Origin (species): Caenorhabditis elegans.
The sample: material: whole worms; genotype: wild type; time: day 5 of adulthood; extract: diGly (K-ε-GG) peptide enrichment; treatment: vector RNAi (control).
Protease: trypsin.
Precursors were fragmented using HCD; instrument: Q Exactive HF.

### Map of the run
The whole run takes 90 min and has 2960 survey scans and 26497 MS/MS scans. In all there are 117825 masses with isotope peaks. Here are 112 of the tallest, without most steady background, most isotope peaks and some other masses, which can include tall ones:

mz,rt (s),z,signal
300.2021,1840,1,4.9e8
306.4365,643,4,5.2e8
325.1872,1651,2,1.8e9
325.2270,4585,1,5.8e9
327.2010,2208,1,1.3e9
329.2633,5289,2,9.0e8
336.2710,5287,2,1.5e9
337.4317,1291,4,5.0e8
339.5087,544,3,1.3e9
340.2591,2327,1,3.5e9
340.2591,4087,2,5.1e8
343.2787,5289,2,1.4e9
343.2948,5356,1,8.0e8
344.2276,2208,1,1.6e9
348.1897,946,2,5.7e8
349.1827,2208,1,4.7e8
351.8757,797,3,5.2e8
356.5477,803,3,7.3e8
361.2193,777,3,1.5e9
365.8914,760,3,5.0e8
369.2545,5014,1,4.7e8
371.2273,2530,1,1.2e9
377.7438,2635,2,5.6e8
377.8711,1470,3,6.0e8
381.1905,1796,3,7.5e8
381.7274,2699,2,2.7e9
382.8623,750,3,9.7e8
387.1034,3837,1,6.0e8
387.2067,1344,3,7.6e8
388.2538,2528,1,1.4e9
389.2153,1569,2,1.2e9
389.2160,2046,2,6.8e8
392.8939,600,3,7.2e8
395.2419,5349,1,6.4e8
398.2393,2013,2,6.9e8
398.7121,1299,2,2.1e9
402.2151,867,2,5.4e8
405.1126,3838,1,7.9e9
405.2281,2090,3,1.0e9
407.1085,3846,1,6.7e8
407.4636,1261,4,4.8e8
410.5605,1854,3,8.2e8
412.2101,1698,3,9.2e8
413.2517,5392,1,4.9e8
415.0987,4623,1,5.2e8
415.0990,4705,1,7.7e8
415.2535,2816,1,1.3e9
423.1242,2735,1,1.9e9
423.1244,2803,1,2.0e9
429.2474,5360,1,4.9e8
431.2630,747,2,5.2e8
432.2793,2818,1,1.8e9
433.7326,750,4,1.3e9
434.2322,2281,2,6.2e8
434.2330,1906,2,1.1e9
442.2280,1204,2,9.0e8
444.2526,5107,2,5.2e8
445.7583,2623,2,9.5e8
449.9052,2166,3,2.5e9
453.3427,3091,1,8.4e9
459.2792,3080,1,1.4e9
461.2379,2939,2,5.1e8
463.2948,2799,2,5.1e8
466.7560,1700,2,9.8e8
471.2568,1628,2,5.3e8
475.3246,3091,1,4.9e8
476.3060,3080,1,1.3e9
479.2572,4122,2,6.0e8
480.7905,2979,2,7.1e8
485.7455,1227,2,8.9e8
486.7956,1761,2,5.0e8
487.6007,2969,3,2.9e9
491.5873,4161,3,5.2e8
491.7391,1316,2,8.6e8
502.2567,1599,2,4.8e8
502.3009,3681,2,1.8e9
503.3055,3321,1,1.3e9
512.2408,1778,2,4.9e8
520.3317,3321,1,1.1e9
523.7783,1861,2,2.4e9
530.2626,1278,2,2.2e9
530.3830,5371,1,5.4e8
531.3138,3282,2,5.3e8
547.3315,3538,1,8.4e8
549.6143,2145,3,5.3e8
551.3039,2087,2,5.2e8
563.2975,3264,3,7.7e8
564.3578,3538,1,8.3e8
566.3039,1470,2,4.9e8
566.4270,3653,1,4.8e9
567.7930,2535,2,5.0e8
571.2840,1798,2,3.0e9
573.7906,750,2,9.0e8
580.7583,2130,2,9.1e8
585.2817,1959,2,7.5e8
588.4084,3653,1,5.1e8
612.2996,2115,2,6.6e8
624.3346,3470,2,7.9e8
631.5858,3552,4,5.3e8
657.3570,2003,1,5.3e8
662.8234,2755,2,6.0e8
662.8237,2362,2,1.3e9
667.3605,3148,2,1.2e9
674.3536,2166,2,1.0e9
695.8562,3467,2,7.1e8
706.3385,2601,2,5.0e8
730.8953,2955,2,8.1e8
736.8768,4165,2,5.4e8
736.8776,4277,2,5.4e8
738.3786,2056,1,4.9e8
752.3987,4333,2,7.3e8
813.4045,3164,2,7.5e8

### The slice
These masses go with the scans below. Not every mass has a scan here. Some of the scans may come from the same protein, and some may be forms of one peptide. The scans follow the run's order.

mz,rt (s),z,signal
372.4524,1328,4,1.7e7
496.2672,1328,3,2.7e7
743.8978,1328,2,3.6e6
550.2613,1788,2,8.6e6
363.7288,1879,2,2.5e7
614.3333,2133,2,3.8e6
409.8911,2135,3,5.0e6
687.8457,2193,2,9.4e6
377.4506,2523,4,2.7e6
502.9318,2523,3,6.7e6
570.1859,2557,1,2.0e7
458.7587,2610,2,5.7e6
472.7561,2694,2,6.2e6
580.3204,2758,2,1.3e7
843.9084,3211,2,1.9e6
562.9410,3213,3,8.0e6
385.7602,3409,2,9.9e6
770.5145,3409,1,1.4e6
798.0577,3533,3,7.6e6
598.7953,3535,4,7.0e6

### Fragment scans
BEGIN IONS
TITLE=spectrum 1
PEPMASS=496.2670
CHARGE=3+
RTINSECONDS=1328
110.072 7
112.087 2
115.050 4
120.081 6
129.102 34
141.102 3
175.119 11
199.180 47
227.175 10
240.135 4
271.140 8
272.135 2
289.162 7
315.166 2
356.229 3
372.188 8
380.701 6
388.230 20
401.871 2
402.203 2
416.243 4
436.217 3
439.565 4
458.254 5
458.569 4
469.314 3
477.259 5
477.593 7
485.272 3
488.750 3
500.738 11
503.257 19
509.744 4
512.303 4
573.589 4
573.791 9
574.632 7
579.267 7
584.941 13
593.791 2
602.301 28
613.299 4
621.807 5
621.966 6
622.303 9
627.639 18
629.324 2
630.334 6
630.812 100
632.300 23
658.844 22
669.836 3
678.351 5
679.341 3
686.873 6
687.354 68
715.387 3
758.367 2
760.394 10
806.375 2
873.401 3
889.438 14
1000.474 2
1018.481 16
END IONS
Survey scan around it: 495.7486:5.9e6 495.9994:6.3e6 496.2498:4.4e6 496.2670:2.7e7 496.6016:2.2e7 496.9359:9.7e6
Putative peptide: ILK[+114.0429]EEKEDVNR, high, 99%
Protein: Ectopic P granules protein 2 (epg-2, Q95XR4)
Identified fragments: imm R-NH3 at 112.087, y1 at 175.119, a2 at 199.180, b2 at 227.175, y2-NH3 at 272.135, y2 at 289.162, int LK[+114.0429] at 356.229, y6-NH3²⁺ at 372.188, y6²⁺ at 380.701, y3 at 388.230, y7-H2O²⁺ at 436.217, y10³⁺ at 458.569, b3 at 469.314, int LK[+114.0429]E at 485.272, y8-H2O²⁺ at 500.738, y4 at 503.257, y8²⁺ at 509.744, y9-H2O²⁺ at 621.807, y9-NH3²⁺ at 622.303, int K[+114.0429]EEK at 629.324, y9²⁺ at 630.812, y5 at 632.300, y10-H2O²⁺ at 678.351, y10²⁺ at 687.354, y6 at 760.394, y7 at 889.438, y8-H2O at 1000.474, y8 at 1018.481

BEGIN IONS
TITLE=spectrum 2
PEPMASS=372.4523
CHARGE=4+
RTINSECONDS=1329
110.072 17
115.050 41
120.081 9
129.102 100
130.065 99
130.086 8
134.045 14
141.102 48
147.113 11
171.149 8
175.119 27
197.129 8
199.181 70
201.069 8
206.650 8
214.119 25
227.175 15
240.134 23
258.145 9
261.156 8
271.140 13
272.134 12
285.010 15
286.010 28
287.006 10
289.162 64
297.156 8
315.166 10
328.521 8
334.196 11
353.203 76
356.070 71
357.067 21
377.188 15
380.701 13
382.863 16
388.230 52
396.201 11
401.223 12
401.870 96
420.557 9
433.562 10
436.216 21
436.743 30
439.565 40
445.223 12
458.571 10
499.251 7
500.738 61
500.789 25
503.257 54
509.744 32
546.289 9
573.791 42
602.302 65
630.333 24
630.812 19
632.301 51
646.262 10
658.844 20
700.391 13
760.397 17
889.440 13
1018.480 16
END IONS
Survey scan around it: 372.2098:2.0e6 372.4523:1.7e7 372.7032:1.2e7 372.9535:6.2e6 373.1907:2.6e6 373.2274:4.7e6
The same neutral mass as scan 1, in a different charge state and at about the same time. The peaks in common include scan 1's y5, y6, y6²⁺, y7, y8, y8²⁺, y9²⁺ and y10³⁺.
Putative peptide: ILK[+114.0429]EEKEDVNR, high, 99%
Protein: Ectopic P granules protein 2 (epg-2, Q95XR4)
Identified fragments: y1 at 175.119, a2 at 199.181, b2 at 227.175, y2-NH3 at 272.134, y2 at 289.162, y6²⁺ at 380.701, y3 at 388.230, y7-H2O²⁺ at 436.216, y7²⁺ at 445.223, y10³⁺ at 458.571, y8-H2O²⁺ at 500.738, y4 at 503.257, y8²⁺ at 509.744, y9²⁺ at 630.812, y5 at 632.301, y6 at 760.397, y7 at 889.440, y8 at 1018.480

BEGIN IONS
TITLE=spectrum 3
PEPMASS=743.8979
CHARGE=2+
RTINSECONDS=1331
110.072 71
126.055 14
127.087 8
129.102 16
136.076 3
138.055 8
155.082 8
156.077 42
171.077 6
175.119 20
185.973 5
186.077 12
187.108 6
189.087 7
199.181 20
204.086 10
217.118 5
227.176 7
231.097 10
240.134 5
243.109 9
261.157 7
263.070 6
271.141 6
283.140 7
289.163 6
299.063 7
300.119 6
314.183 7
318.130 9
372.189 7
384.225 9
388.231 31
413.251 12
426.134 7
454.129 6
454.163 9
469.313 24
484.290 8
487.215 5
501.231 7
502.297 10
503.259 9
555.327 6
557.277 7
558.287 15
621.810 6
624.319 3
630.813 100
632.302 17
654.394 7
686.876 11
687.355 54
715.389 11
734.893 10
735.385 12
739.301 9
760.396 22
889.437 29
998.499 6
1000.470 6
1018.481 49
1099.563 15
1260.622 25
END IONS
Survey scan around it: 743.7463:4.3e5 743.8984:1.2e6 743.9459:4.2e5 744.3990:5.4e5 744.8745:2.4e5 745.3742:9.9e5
The same neutral mass as scan 2, in a different charge state and at about the same time. Shared peaks include scan 2's y2, y3, y4, y5, y6, y7, y8 and y9²⁺.
Putative peptide: ILK[+114.0429]EEKEDVNR, high, 99%
Protein: Ectopic P granules protein 2 (epg-2, Q95XR4)
Identified fragments: y1 at 175.119, a2 at 199.181, b2 at 227.176, y2 at 289.163, y6-NH3²⁺ at 372.189, y3 at 388.231, b3 at 469.313, y8-NH3²⁺ at 501.231, y4 at 503.259, y9-H2O²⁺ at 621.810, y9²⁺ at 630.813, y5 at 632.302, y10²⁺ at 687.355, p-H2O²⁺ at 734.893, p-NH3²⁺ at 735.385, y6 at 760.396, y7 at 889.437, y8-H2O at 1000.470, y8 at 1018.481, b8 at 1099.563, y9 at 1260.622

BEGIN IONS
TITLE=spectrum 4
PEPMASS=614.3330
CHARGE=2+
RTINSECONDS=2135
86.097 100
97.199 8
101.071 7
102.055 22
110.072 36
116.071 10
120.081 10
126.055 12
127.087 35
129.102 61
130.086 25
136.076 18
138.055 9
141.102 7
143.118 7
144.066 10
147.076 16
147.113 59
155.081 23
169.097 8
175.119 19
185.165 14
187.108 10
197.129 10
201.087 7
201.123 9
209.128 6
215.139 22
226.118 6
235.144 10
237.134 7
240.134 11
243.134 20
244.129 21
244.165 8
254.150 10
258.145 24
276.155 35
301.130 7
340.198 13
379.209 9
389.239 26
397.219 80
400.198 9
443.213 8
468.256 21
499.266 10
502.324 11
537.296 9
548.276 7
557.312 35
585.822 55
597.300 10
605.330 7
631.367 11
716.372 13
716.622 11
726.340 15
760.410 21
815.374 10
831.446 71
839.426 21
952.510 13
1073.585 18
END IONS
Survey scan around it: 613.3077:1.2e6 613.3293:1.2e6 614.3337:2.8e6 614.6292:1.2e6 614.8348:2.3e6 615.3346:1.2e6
Putative peptide: GPK[+114.0429]AEEILEK, high, 99%
Protein: Large ribosomal subunit protein uL5A (rpl-11.1, Q94300) (or a close relative)
Identified fragments: imm L/I at 86.097, imm E at 102.055, a2 at 127.087, y1-H2O at 129.102, y1-NH3 at 130.086, y1 at 147.113, b2 at 155.081, int AE at 201.087, int EI-CO at 215.139, int EI at 243.134, y2-H2O at 258.145, y2 at 276.155, int PK[+114.0429] at 340.198, b3-H2O at 379.209, y3 at 389.239, b3 at 397.219, int AEEI at 443.213, b4 at 468.256, y4 at 502.324, y8²⁺ at 537.296, y9²⁺ at 585.822, b5 at 597.300, p-H2O²⁺ at 605.330, y5 at 631.367, b6 at 726.340, y6 at 760.410, y7 at 831.446, b7 at 839.426, b8 at 952.510, y8 at 1073.585

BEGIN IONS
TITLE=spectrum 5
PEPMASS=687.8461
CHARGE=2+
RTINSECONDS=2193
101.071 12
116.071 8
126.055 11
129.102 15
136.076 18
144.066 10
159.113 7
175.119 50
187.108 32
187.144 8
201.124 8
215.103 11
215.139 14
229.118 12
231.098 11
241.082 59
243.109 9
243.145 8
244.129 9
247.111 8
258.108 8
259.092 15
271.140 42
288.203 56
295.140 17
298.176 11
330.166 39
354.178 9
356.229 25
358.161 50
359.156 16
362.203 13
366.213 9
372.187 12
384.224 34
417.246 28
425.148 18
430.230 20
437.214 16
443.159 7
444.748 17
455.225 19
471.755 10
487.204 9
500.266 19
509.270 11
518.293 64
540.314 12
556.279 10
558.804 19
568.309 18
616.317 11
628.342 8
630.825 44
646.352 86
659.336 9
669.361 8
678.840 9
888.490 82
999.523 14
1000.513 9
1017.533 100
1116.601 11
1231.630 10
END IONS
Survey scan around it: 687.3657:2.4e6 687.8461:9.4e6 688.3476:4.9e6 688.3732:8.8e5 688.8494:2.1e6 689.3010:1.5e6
Putative peptide: [+42.0106]-TDVEK[+114.0429]QTEIR, high, 99%
Protein: Large ribosomal subunit protein uL5A (rpl-11.1, Q94300)
Identified fragments: imm Q at 101.071, a1 at 116.071, b1 at 144.066, y1 at 175.119, int DV-CO at 187.108, int VE-CO at 201.124, int DV at 215.103, int VE at 229.118, a2 at 231.098, b2-H2O at 241.082, b2 at 259.092, y2 at 288.203, a3 at 330.166, int EK[+114.0429]-H2O at 354.178, b3 at 358.161, int QTE at 359.156, int EK[+114.0429] at 372.187, y3 at 417.246, y6²⁺ at 444.748, b4 at 487.204, y7-H2O²⁺ at 500.266, y7²⁺ at 509.270, y4 at 518.293, y8²⁺ at 558.804, y9²⁺ at 616.317, y5-H2O at 628.342, y5 at 646.352, p-H2O²⁺ at 678.840, y6 at 888.490, y7-H2O at 999.523, y7-NH3 at 1000.513, y7 at 1017.533, y8 at 1116.601, y9 at 1231.630

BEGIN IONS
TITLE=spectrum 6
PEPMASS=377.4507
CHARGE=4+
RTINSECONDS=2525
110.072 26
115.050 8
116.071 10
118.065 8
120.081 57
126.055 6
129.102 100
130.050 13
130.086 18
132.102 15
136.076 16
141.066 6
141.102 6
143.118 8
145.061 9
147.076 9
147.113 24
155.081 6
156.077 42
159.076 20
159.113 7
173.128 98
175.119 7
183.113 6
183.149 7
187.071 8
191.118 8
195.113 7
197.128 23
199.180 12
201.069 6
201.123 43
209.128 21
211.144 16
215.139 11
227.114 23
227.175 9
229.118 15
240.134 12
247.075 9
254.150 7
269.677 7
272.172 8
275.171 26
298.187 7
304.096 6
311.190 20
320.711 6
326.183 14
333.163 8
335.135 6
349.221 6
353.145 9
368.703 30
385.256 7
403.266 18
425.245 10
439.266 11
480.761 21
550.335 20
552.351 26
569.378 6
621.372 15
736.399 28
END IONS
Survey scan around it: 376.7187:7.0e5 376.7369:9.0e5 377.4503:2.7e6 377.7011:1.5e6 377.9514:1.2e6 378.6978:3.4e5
Putative peptide: DGEKVEIDAFKGAK, high, 99%
Protein: Periplasmic protein (CELE_E04F6.9, Q19064)
Identified fragments: imm F at 120.081, y1-H2O at 129.102, y1-NH3 at 130.086, a2 at 145.061, y1 at 147.113, y2-NH3 at 201.123, y3 at 275.171, y6²⁺ at 311.190, y7²⁺ at 368.703, y4-H2O at 385.256, y4 at 403.266, y8²⁺ at 425.245, y9-H2O²⁺ at 480.761, y5 at 550.335, y6 at 621.372, y7 at 736.399

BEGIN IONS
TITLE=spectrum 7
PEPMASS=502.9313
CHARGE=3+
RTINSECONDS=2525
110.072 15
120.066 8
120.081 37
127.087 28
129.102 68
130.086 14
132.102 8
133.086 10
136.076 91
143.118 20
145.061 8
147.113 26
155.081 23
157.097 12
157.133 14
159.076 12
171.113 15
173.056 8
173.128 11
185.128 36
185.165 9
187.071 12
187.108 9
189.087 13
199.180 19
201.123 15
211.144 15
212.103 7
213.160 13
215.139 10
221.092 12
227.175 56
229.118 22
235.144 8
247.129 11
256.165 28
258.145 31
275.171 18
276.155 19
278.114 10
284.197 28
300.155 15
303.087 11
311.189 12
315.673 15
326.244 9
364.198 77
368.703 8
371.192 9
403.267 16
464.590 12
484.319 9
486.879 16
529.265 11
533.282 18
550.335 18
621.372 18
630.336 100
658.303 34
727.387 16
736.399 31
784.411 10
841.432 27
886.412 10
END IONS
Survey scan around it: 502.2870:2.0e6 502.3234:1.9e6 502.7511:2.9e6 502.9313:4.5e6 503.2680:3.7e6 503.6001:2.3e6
The same neutral mass as scan 6, at another charge and at about the same time. The peaks in common include scan 6's y1, y3, y4, y5, y6, y6²⁺, y7 and y7²⁺.
Putative peptide: DGEKVEIDAFKGAK, high, 99%
Protein: Periplasmic protein (CELE_E04F6.9, Q19064)
Identified fragments: imm F at 120.081, y1-H2O at 129.102, y1-NH3 at 130.086, a2 at 145.061, y1 at 147.113, b2 at 173.056, y2-NH3 at 201.123, y3-NH3 at 258.145, y3 at 275.171, int IDA at 300.155, y6²⁺ at 311.189, y7²⁺ at 368.703, y4 at 403.267, y13³⁺ at 464.590, b5 at 529.265, y5 at 550.335, y6 at 621.372, b6 at 658.303, y7 at 736.399, b8 at 886.412

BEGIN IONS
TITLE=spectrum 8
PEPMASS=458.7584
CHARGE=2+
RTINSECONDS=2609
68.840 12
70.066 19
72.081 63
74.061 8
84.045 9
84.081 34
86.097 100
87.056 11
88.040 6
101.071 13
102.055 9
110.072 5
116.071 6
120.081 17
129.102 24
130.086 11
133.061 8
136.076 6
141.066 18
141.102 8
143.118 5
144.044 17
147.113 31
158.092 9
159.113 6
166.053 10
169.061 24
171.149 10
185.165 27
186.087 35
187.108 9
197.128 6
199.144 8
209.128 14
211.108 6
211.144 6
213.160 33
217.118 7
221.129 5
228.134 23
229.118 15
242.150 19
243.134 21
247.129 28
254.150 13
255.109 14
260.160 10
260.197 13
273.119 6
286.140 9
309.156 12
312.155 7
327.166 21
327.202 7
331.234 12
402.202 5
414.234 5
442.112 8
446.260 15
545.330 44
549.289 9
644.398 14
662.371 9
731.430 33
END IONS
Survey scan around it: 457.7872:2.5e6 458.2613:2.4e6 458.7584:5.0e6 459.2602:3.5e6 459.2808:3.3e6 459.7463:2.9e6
Putative peptide: ANSVVDALK, high, 99%
Protein: Large ribosomal subunit protein P2 (rplp-2.1, O01504)
Identified fragments: imm V at 72.081, imm K-NH3 at 84.081, imm L/I at 86.097, imm N at 87.056, imm D at 88.040, y1-H2O at 129.102, y1-NH3 at 130.086, y1 at 147.113, a2 at 158.092, int SV-CO at 159.113, b2-NH3 at 169.061, int VV-CO at 171.149, b2 at 186.087, int SV at 187.108, int VV at 199.144, b3-H2O at 255.109, y2 at 260.197, b3 at 273.119, int VDA at 286.140, y3 at 331.234, y8-H2O²⁺ at 414.234, y4 at 446.260, y5 at 545.330, y6 at 644.398, y7 at 731.430

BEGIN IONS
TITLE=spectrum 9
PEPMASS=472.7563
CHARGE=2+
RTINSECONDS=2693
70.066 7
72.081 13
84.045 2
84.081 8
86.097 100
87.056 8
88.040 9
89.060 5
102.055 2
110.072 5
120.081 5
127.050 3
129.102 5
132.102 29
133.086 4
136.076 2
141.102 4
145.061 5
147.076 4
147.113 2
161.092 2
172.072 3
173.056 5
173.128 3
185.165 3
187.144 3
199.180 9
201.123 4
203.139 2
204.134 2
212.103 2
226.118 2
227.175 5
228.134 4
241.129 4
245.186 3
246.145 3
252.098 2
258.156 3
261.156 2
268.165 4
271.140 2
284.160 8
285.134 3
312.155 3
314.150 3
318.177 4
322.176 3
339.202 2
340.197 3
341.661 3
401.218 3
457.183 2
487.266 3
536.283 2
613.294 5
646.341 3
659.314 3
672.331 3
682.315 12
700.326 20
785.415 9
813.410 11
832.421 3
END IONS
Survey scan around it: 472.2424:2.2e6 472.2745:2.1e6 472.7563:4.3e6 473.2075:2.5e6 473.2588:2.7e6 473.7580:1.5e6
Putative peptide: unassigned

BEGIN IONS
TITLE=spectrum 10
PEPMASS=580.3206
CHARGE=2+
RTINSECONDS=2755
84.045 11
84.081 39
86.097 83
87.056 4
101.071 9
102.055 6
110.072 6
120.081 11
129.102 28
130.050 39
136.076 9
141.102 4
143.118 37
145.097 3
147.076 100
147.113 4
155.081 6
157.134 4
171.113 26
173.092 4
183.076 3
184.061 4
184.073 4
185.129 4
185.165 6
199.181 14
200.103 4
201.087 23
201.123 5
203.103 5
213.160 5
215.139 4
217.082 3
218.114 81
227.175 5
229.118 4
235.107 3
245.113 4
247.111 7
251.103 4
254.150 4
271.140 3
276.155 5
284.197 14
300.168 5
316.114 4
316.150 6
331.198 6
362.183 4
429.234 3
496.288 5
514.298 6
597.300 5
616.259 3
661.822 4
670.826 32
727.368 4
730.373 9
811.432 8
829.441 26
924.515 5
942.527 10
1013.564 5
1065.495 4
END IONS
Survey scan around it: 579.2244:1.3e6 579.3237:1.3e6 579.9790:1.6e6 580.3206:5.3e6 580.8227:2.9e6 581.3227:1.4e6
Putative peptide: GK[+114.0429]TISEVIAQ, high, 99%
Protein: Large ribosomal subunit protein P2 (rplp-2.1, O01504)
Identified fragments: imm E-H2O at 84.045, imm L/I at 86.097, imm Q at 101.071, imm E at 102.055, y1-NH3 at 130.050, y1 at 147.076, int IA-CO at 157.134, int IA at 185.129, int VI-CO at 185.165, y2-H2O at 200.103, y2-NH3 at 201.087, int IS at 201.123, int VI at 213.160, int TI at 215.139, int SE at 217.082, y2 at 218.114, int EV at 229.118, int VIA at 284.197, b2 at 300.168, int SEV at 316.150, y3 at 331.198, int ISEV at 429.234, b4-H2O at 496.288, b4 at 514.298, b6 at 730.373, b7-H2O at 811.432, b7 at 829.441, b8-H2O at 924.515, b8 at 942.527, b9 at 1013.564

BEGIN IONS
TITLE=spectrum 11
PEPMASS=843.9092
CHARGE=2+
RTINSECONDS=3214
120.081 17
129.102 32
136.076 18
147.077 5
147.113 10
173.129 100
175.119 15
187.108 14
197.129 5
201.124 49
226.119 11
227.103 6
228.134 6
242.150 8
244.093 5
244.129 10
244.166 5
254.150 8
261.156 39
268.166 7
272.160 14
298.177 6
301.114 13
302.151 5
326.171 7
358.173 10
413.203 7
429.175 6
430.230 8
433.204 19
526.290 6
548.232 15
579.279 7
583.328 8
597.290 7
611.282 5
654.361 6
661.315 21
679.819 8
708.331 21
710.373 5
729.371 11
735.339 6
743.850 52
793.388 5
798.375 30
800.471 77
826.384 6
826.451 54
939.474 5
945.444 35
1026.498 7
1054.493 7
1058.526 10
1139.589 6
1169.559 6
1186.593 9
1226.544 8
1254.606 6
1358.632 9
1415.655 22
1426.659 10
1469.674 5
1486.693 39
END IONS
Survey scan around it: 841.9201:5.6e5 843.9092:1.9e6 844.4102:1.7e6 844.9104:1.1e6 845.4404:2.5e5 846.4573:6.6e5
Putative peptide: TVAGGDQIFHLDGDNK, high, 99%
Protein: Periplasmic protein (CELE_E04F6.9, Q19064)
Identified fragments: imm F at 120.081, y1-H2O at 129.102, y1 at 147.113, a2 at 173.129, b2 at 201.124, int VAG at 228.134, int QI at 242.150, int DQ at 244.093, y2-NH3 at 244.129, a3 at 244.166, b3-H2O at 254.150, y2 at 261.156, b3 at 272.160, int GDQ at 301.114, y3-H2O at 358.173, y4 at 433.204, y5 at 548.232, b7-H2O at 611.282, y6 at 661.315, y12²⁺ at 679.819, y13²⁺ at 708.331, y14-NH3²⁺ at 735.339, y14²⁺ at 743.850, y15²⁺ at 793.388, y7 at 798.375, y8 at 945.444, b10 at 1026.498, y9 at 1058.526, b11 at 1139.589, y10-NH3 at 1169.559, y10 at 1186.593, b12 at 1254.606, y12 at 1358.632, y13 at 1415.655, b14 at 1426.659, y14-NH3 at 1469.674, y14 at 1486.693

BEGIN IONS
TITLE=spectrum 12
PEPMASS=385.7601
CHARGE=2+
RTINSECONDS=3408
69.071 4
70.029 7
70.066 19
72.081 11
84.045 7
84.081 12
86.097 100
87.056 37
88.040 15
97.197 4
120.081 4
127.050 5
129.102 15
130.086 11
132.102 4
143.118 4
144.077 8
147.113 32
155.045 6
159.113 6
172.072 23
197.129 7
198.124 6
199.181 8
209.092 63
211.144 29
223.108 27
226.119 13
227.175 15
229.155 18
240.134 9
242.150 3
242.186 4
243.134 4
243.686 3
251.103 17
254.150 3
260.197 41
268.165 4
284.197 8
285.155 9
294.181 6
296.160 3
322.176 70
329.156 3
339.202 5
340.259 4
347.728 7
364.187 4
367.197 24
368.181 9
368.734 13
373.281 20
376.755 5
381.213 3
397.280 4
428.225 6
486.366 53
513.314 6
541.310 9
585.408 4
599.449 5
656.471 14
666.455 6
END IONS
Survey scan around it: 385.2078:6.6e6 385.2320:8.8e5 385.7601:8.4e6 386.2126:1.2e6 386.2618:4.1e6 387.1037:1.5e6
Putative peptide: NGILIIK, high, 98%
Protein: Periplasmic protein (CELE_E04F6.9, Q19064)
Identified fragments: imm K-NH3 at 84.081, imm L/I at 86.097, a1 at 87.056, y1-H2O at 129.102, y1-NH3 at 130.086, a2 at 144.077, y1 at 147.113, b2-NH3 at 155.045, b2 at 172.072, int IL-CO at 199.181, int IL at 227.175, y2-H2O at 242.186, y4²⁺ at 243.686, y2 at 260.197, int GIL at 284.197, b3 at 285.155, int ILI at 340.259, y3 at 373.281, p-H2O²⁺ at 376.755, b4-NH3 at 381.213, int GILI at 397.280, y4 at 486.366, y5 at 599.449, y6 at 656.471

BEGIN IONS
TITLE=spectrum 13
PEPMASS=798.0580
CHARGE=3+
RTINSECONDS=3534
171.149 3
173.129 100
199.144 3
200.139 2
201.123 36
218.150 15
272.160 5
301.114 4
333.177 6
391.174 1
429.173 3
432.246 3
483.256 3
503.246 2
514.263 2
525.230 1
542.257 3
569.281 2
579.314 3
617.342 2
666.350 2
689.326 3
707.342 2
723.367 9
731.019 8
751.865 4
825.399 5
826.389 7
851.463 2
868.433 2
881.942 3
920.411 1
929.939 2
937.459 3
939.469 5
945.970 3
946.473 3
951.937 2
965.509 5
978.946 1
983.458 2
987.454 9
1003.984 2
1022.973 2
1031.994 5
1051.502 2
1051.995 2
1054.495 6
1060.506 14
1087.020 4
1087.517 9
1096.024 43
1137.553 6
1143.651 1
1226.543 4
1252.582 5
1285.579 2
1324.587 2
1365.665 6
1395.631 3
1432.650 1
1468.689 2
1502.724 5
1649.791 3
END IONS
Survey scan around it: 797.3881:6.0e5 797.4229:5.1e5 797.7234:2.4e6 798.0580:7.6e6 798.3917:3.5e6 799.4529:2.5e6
Putative peptide: TVAGGDQIFHLDGDNKGSFVDAK isolated at M+1, high, 99%
Protein: Periplasmic protein (CELE_E04F6.9, Q19064)
Identified fragments: a2 at 173.129, y2-H2O at 200.139, b2 at 201.123, y2 at 218.150, b3 at 272.160, int GDQ at 301.114, y3 at 333.177, y4 at 432.246, y9²⁺ at 483.256, y11²⁺ at 569.281, y5 at 579.314, y6 at 666.350, y20³⁺ at 707.342, y7 at 723.367, y21³⁺ at 731.019, y14²⁺ at 751.865, y15²⁺ at 825.399, b16-NH3²⁺ at 826.389, y8 at 851.463, y16²⁺ at 881.942, y17-NH3²⁺ at 937.459, y17²⁺ at 945.970, y17²⁺ isotope at 946.473, y9 at 965.509, y19²⁺ at 1031.994, y20-H2O²⁺ at 1051.502, y20-NH3²⁺ at 1051.995, y20²⁺ at 1060.506, y21-H2O²⁺ at 1087.020, b21²⁺ at 1087.517, y21²⁺ at 1096.024, y11 at 1137.553, y12 at 1252.582, y13 at 1365.665, y14 at 1502.724, y15 at 1649.791

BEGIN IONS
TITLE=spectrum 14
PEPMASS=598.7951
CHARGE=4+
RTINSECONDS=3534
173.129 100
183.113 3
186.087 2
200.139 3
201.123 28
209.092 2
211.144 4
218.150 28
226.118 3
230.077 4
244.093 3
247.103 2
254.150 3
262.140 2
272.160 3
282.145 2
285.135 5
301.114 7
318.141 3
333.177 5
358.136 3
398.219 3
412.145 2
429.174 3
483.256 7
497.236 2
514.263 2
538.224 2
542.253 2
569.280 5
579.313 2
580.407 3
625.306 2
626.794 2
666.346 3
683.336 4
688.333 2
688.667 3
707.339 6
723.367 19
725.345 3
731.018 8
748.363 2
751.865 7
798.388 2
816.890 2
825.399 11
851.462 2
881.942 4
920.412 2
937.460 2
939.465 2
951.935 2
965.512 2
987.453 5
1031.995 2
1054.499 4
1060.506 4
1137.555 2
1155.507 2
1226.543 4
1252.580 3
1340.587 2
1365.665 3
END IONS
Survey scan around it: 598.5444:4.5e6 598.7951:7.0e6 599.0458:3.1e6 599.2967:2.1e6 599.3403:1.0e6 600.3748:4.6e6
Putative peptide: TVAGGDQIFHLDGDNKGSFVDAK isolated at M+1, high, 98%
Protein: Periplasmic protein (CELE_E04F6.9, Q19064)
Identified fragments: a2 at 173.129, b2-H2O at 183.113, int AGG at 186.087, y2-H2O at 200.139, b2 at 201.123, y2 at 218.150, int DN at 230.077, int DQ at 244.093, b3-H2O at 254.150, b3 at 272.160, int FH at 285.135, int GDQ at 301.114, y3 at 333.177, int GGDQ at 358.136, int IFH at 398.219, y9²⁺ at 483.256, y11²⁺ at 569.280, y5 at 579.313, y12²⁺ at 626.794, y6 at 666.346, y13²⁺ at 683.336, y19³⁺ at 688.333, y19³⁺ isotope at 688.667, y20³⁺ at 707.339, y7 at 723.367, b21³⁺ at 725.345, y21³⁺ at 731.018, y14²⁺ at 751.865, y15-NH3²⁺ at 816.890, y15²⁺ at 825.399, y8 at 851.462, y16²⁺ at 881.942, y17-NH3²⁺ at 937.460, y9 at 965.512, y19²⁺ at 1031.995, y20²⁺ at 1060.506, y11 at 1137.555, y12 at 1252.580, y13 at 1365.665

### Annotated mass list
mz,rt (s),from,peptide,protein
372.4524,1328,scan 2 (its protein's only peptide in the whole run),ILK[+114.0429]EEKEDVNR,epg-2 (rests on one peptide)
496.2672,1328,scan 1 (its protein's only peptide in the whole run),ILK[+114.0429]EEKEDVNR,epg-2 (rests on one peptide)
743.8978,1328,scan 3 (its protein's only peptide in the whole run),ILK[+114.0429]EEKEDVNR,epg-2 (rests on one peptide)
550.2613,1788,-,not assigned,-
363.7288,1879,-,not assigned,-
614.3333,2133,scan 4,GPK[+114.0429]AEEILEK,rpl-11.1 (or a close relative)
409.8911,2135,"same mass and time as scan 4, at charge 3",GPK[+114.0429]AEEILEK,rpl-11.1 (or a close relative)
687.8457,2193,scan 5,[+42.0106]-TDVEK[+114.0429]QTEIR,rpl-11.1
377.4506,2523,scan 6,DGEKVEIDAFKGAK,Periplasmic protein (Q19064)
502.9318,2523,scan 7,DGEKVEIDAFKGAK,Periplasmic protein (Q19064)
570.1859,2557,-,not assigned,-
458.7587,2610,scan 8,ANSVVDALK,rplp-2.1
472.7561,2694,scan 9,not assigned,-
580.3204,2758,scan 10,GK[+114.0429]TISEVIAQ,rplp-2.1
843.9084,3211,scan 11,TVAGGDQIFHLDGDNK,Periplasmic protein (Q19064)
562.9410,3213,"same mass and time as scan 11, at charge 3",TVAGGDQIFHLDGDNK,Periplasmic protein (Q19064)
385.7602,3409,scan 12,NGILIIK,Periplasmic protein (Q19064)
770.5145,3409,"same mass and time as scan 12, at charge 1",NGILIIK,Periplasmic protein (Q19064)
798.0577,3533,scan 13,TVAGGDQIFHLDGDNKGSFVDAK isolated at M+1,Periplasmic protein (Q19064)
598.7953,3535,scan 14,TVAGGDQIFHLDGDNKGSFVDAK isolated at M+1,Periplasmic protein (Q19064)

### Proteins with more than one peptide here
- Scans 4 and 5: 2 peptides of Large ribosomal subunit protein uL5A (rpl-11.1, Q94300). These scans cover residues 2-11 and 83-92 of its 196 residues. 1 of the peptides could also come from a close relative.
- Scans 6, 7, 11, 12, 13 and 14: 4 peptides of Periplasmic protein (CELE_E04F6.9, Q19064). These scans cover residues 29-42, 47-69 and 82-88 of its 128 residues.
- Scans 8 and 10: 2 peptides of Large ribosomal subunit protein P2 (rplp-2.1, O01504). These scans cover residues 39-57 of its 107 residues.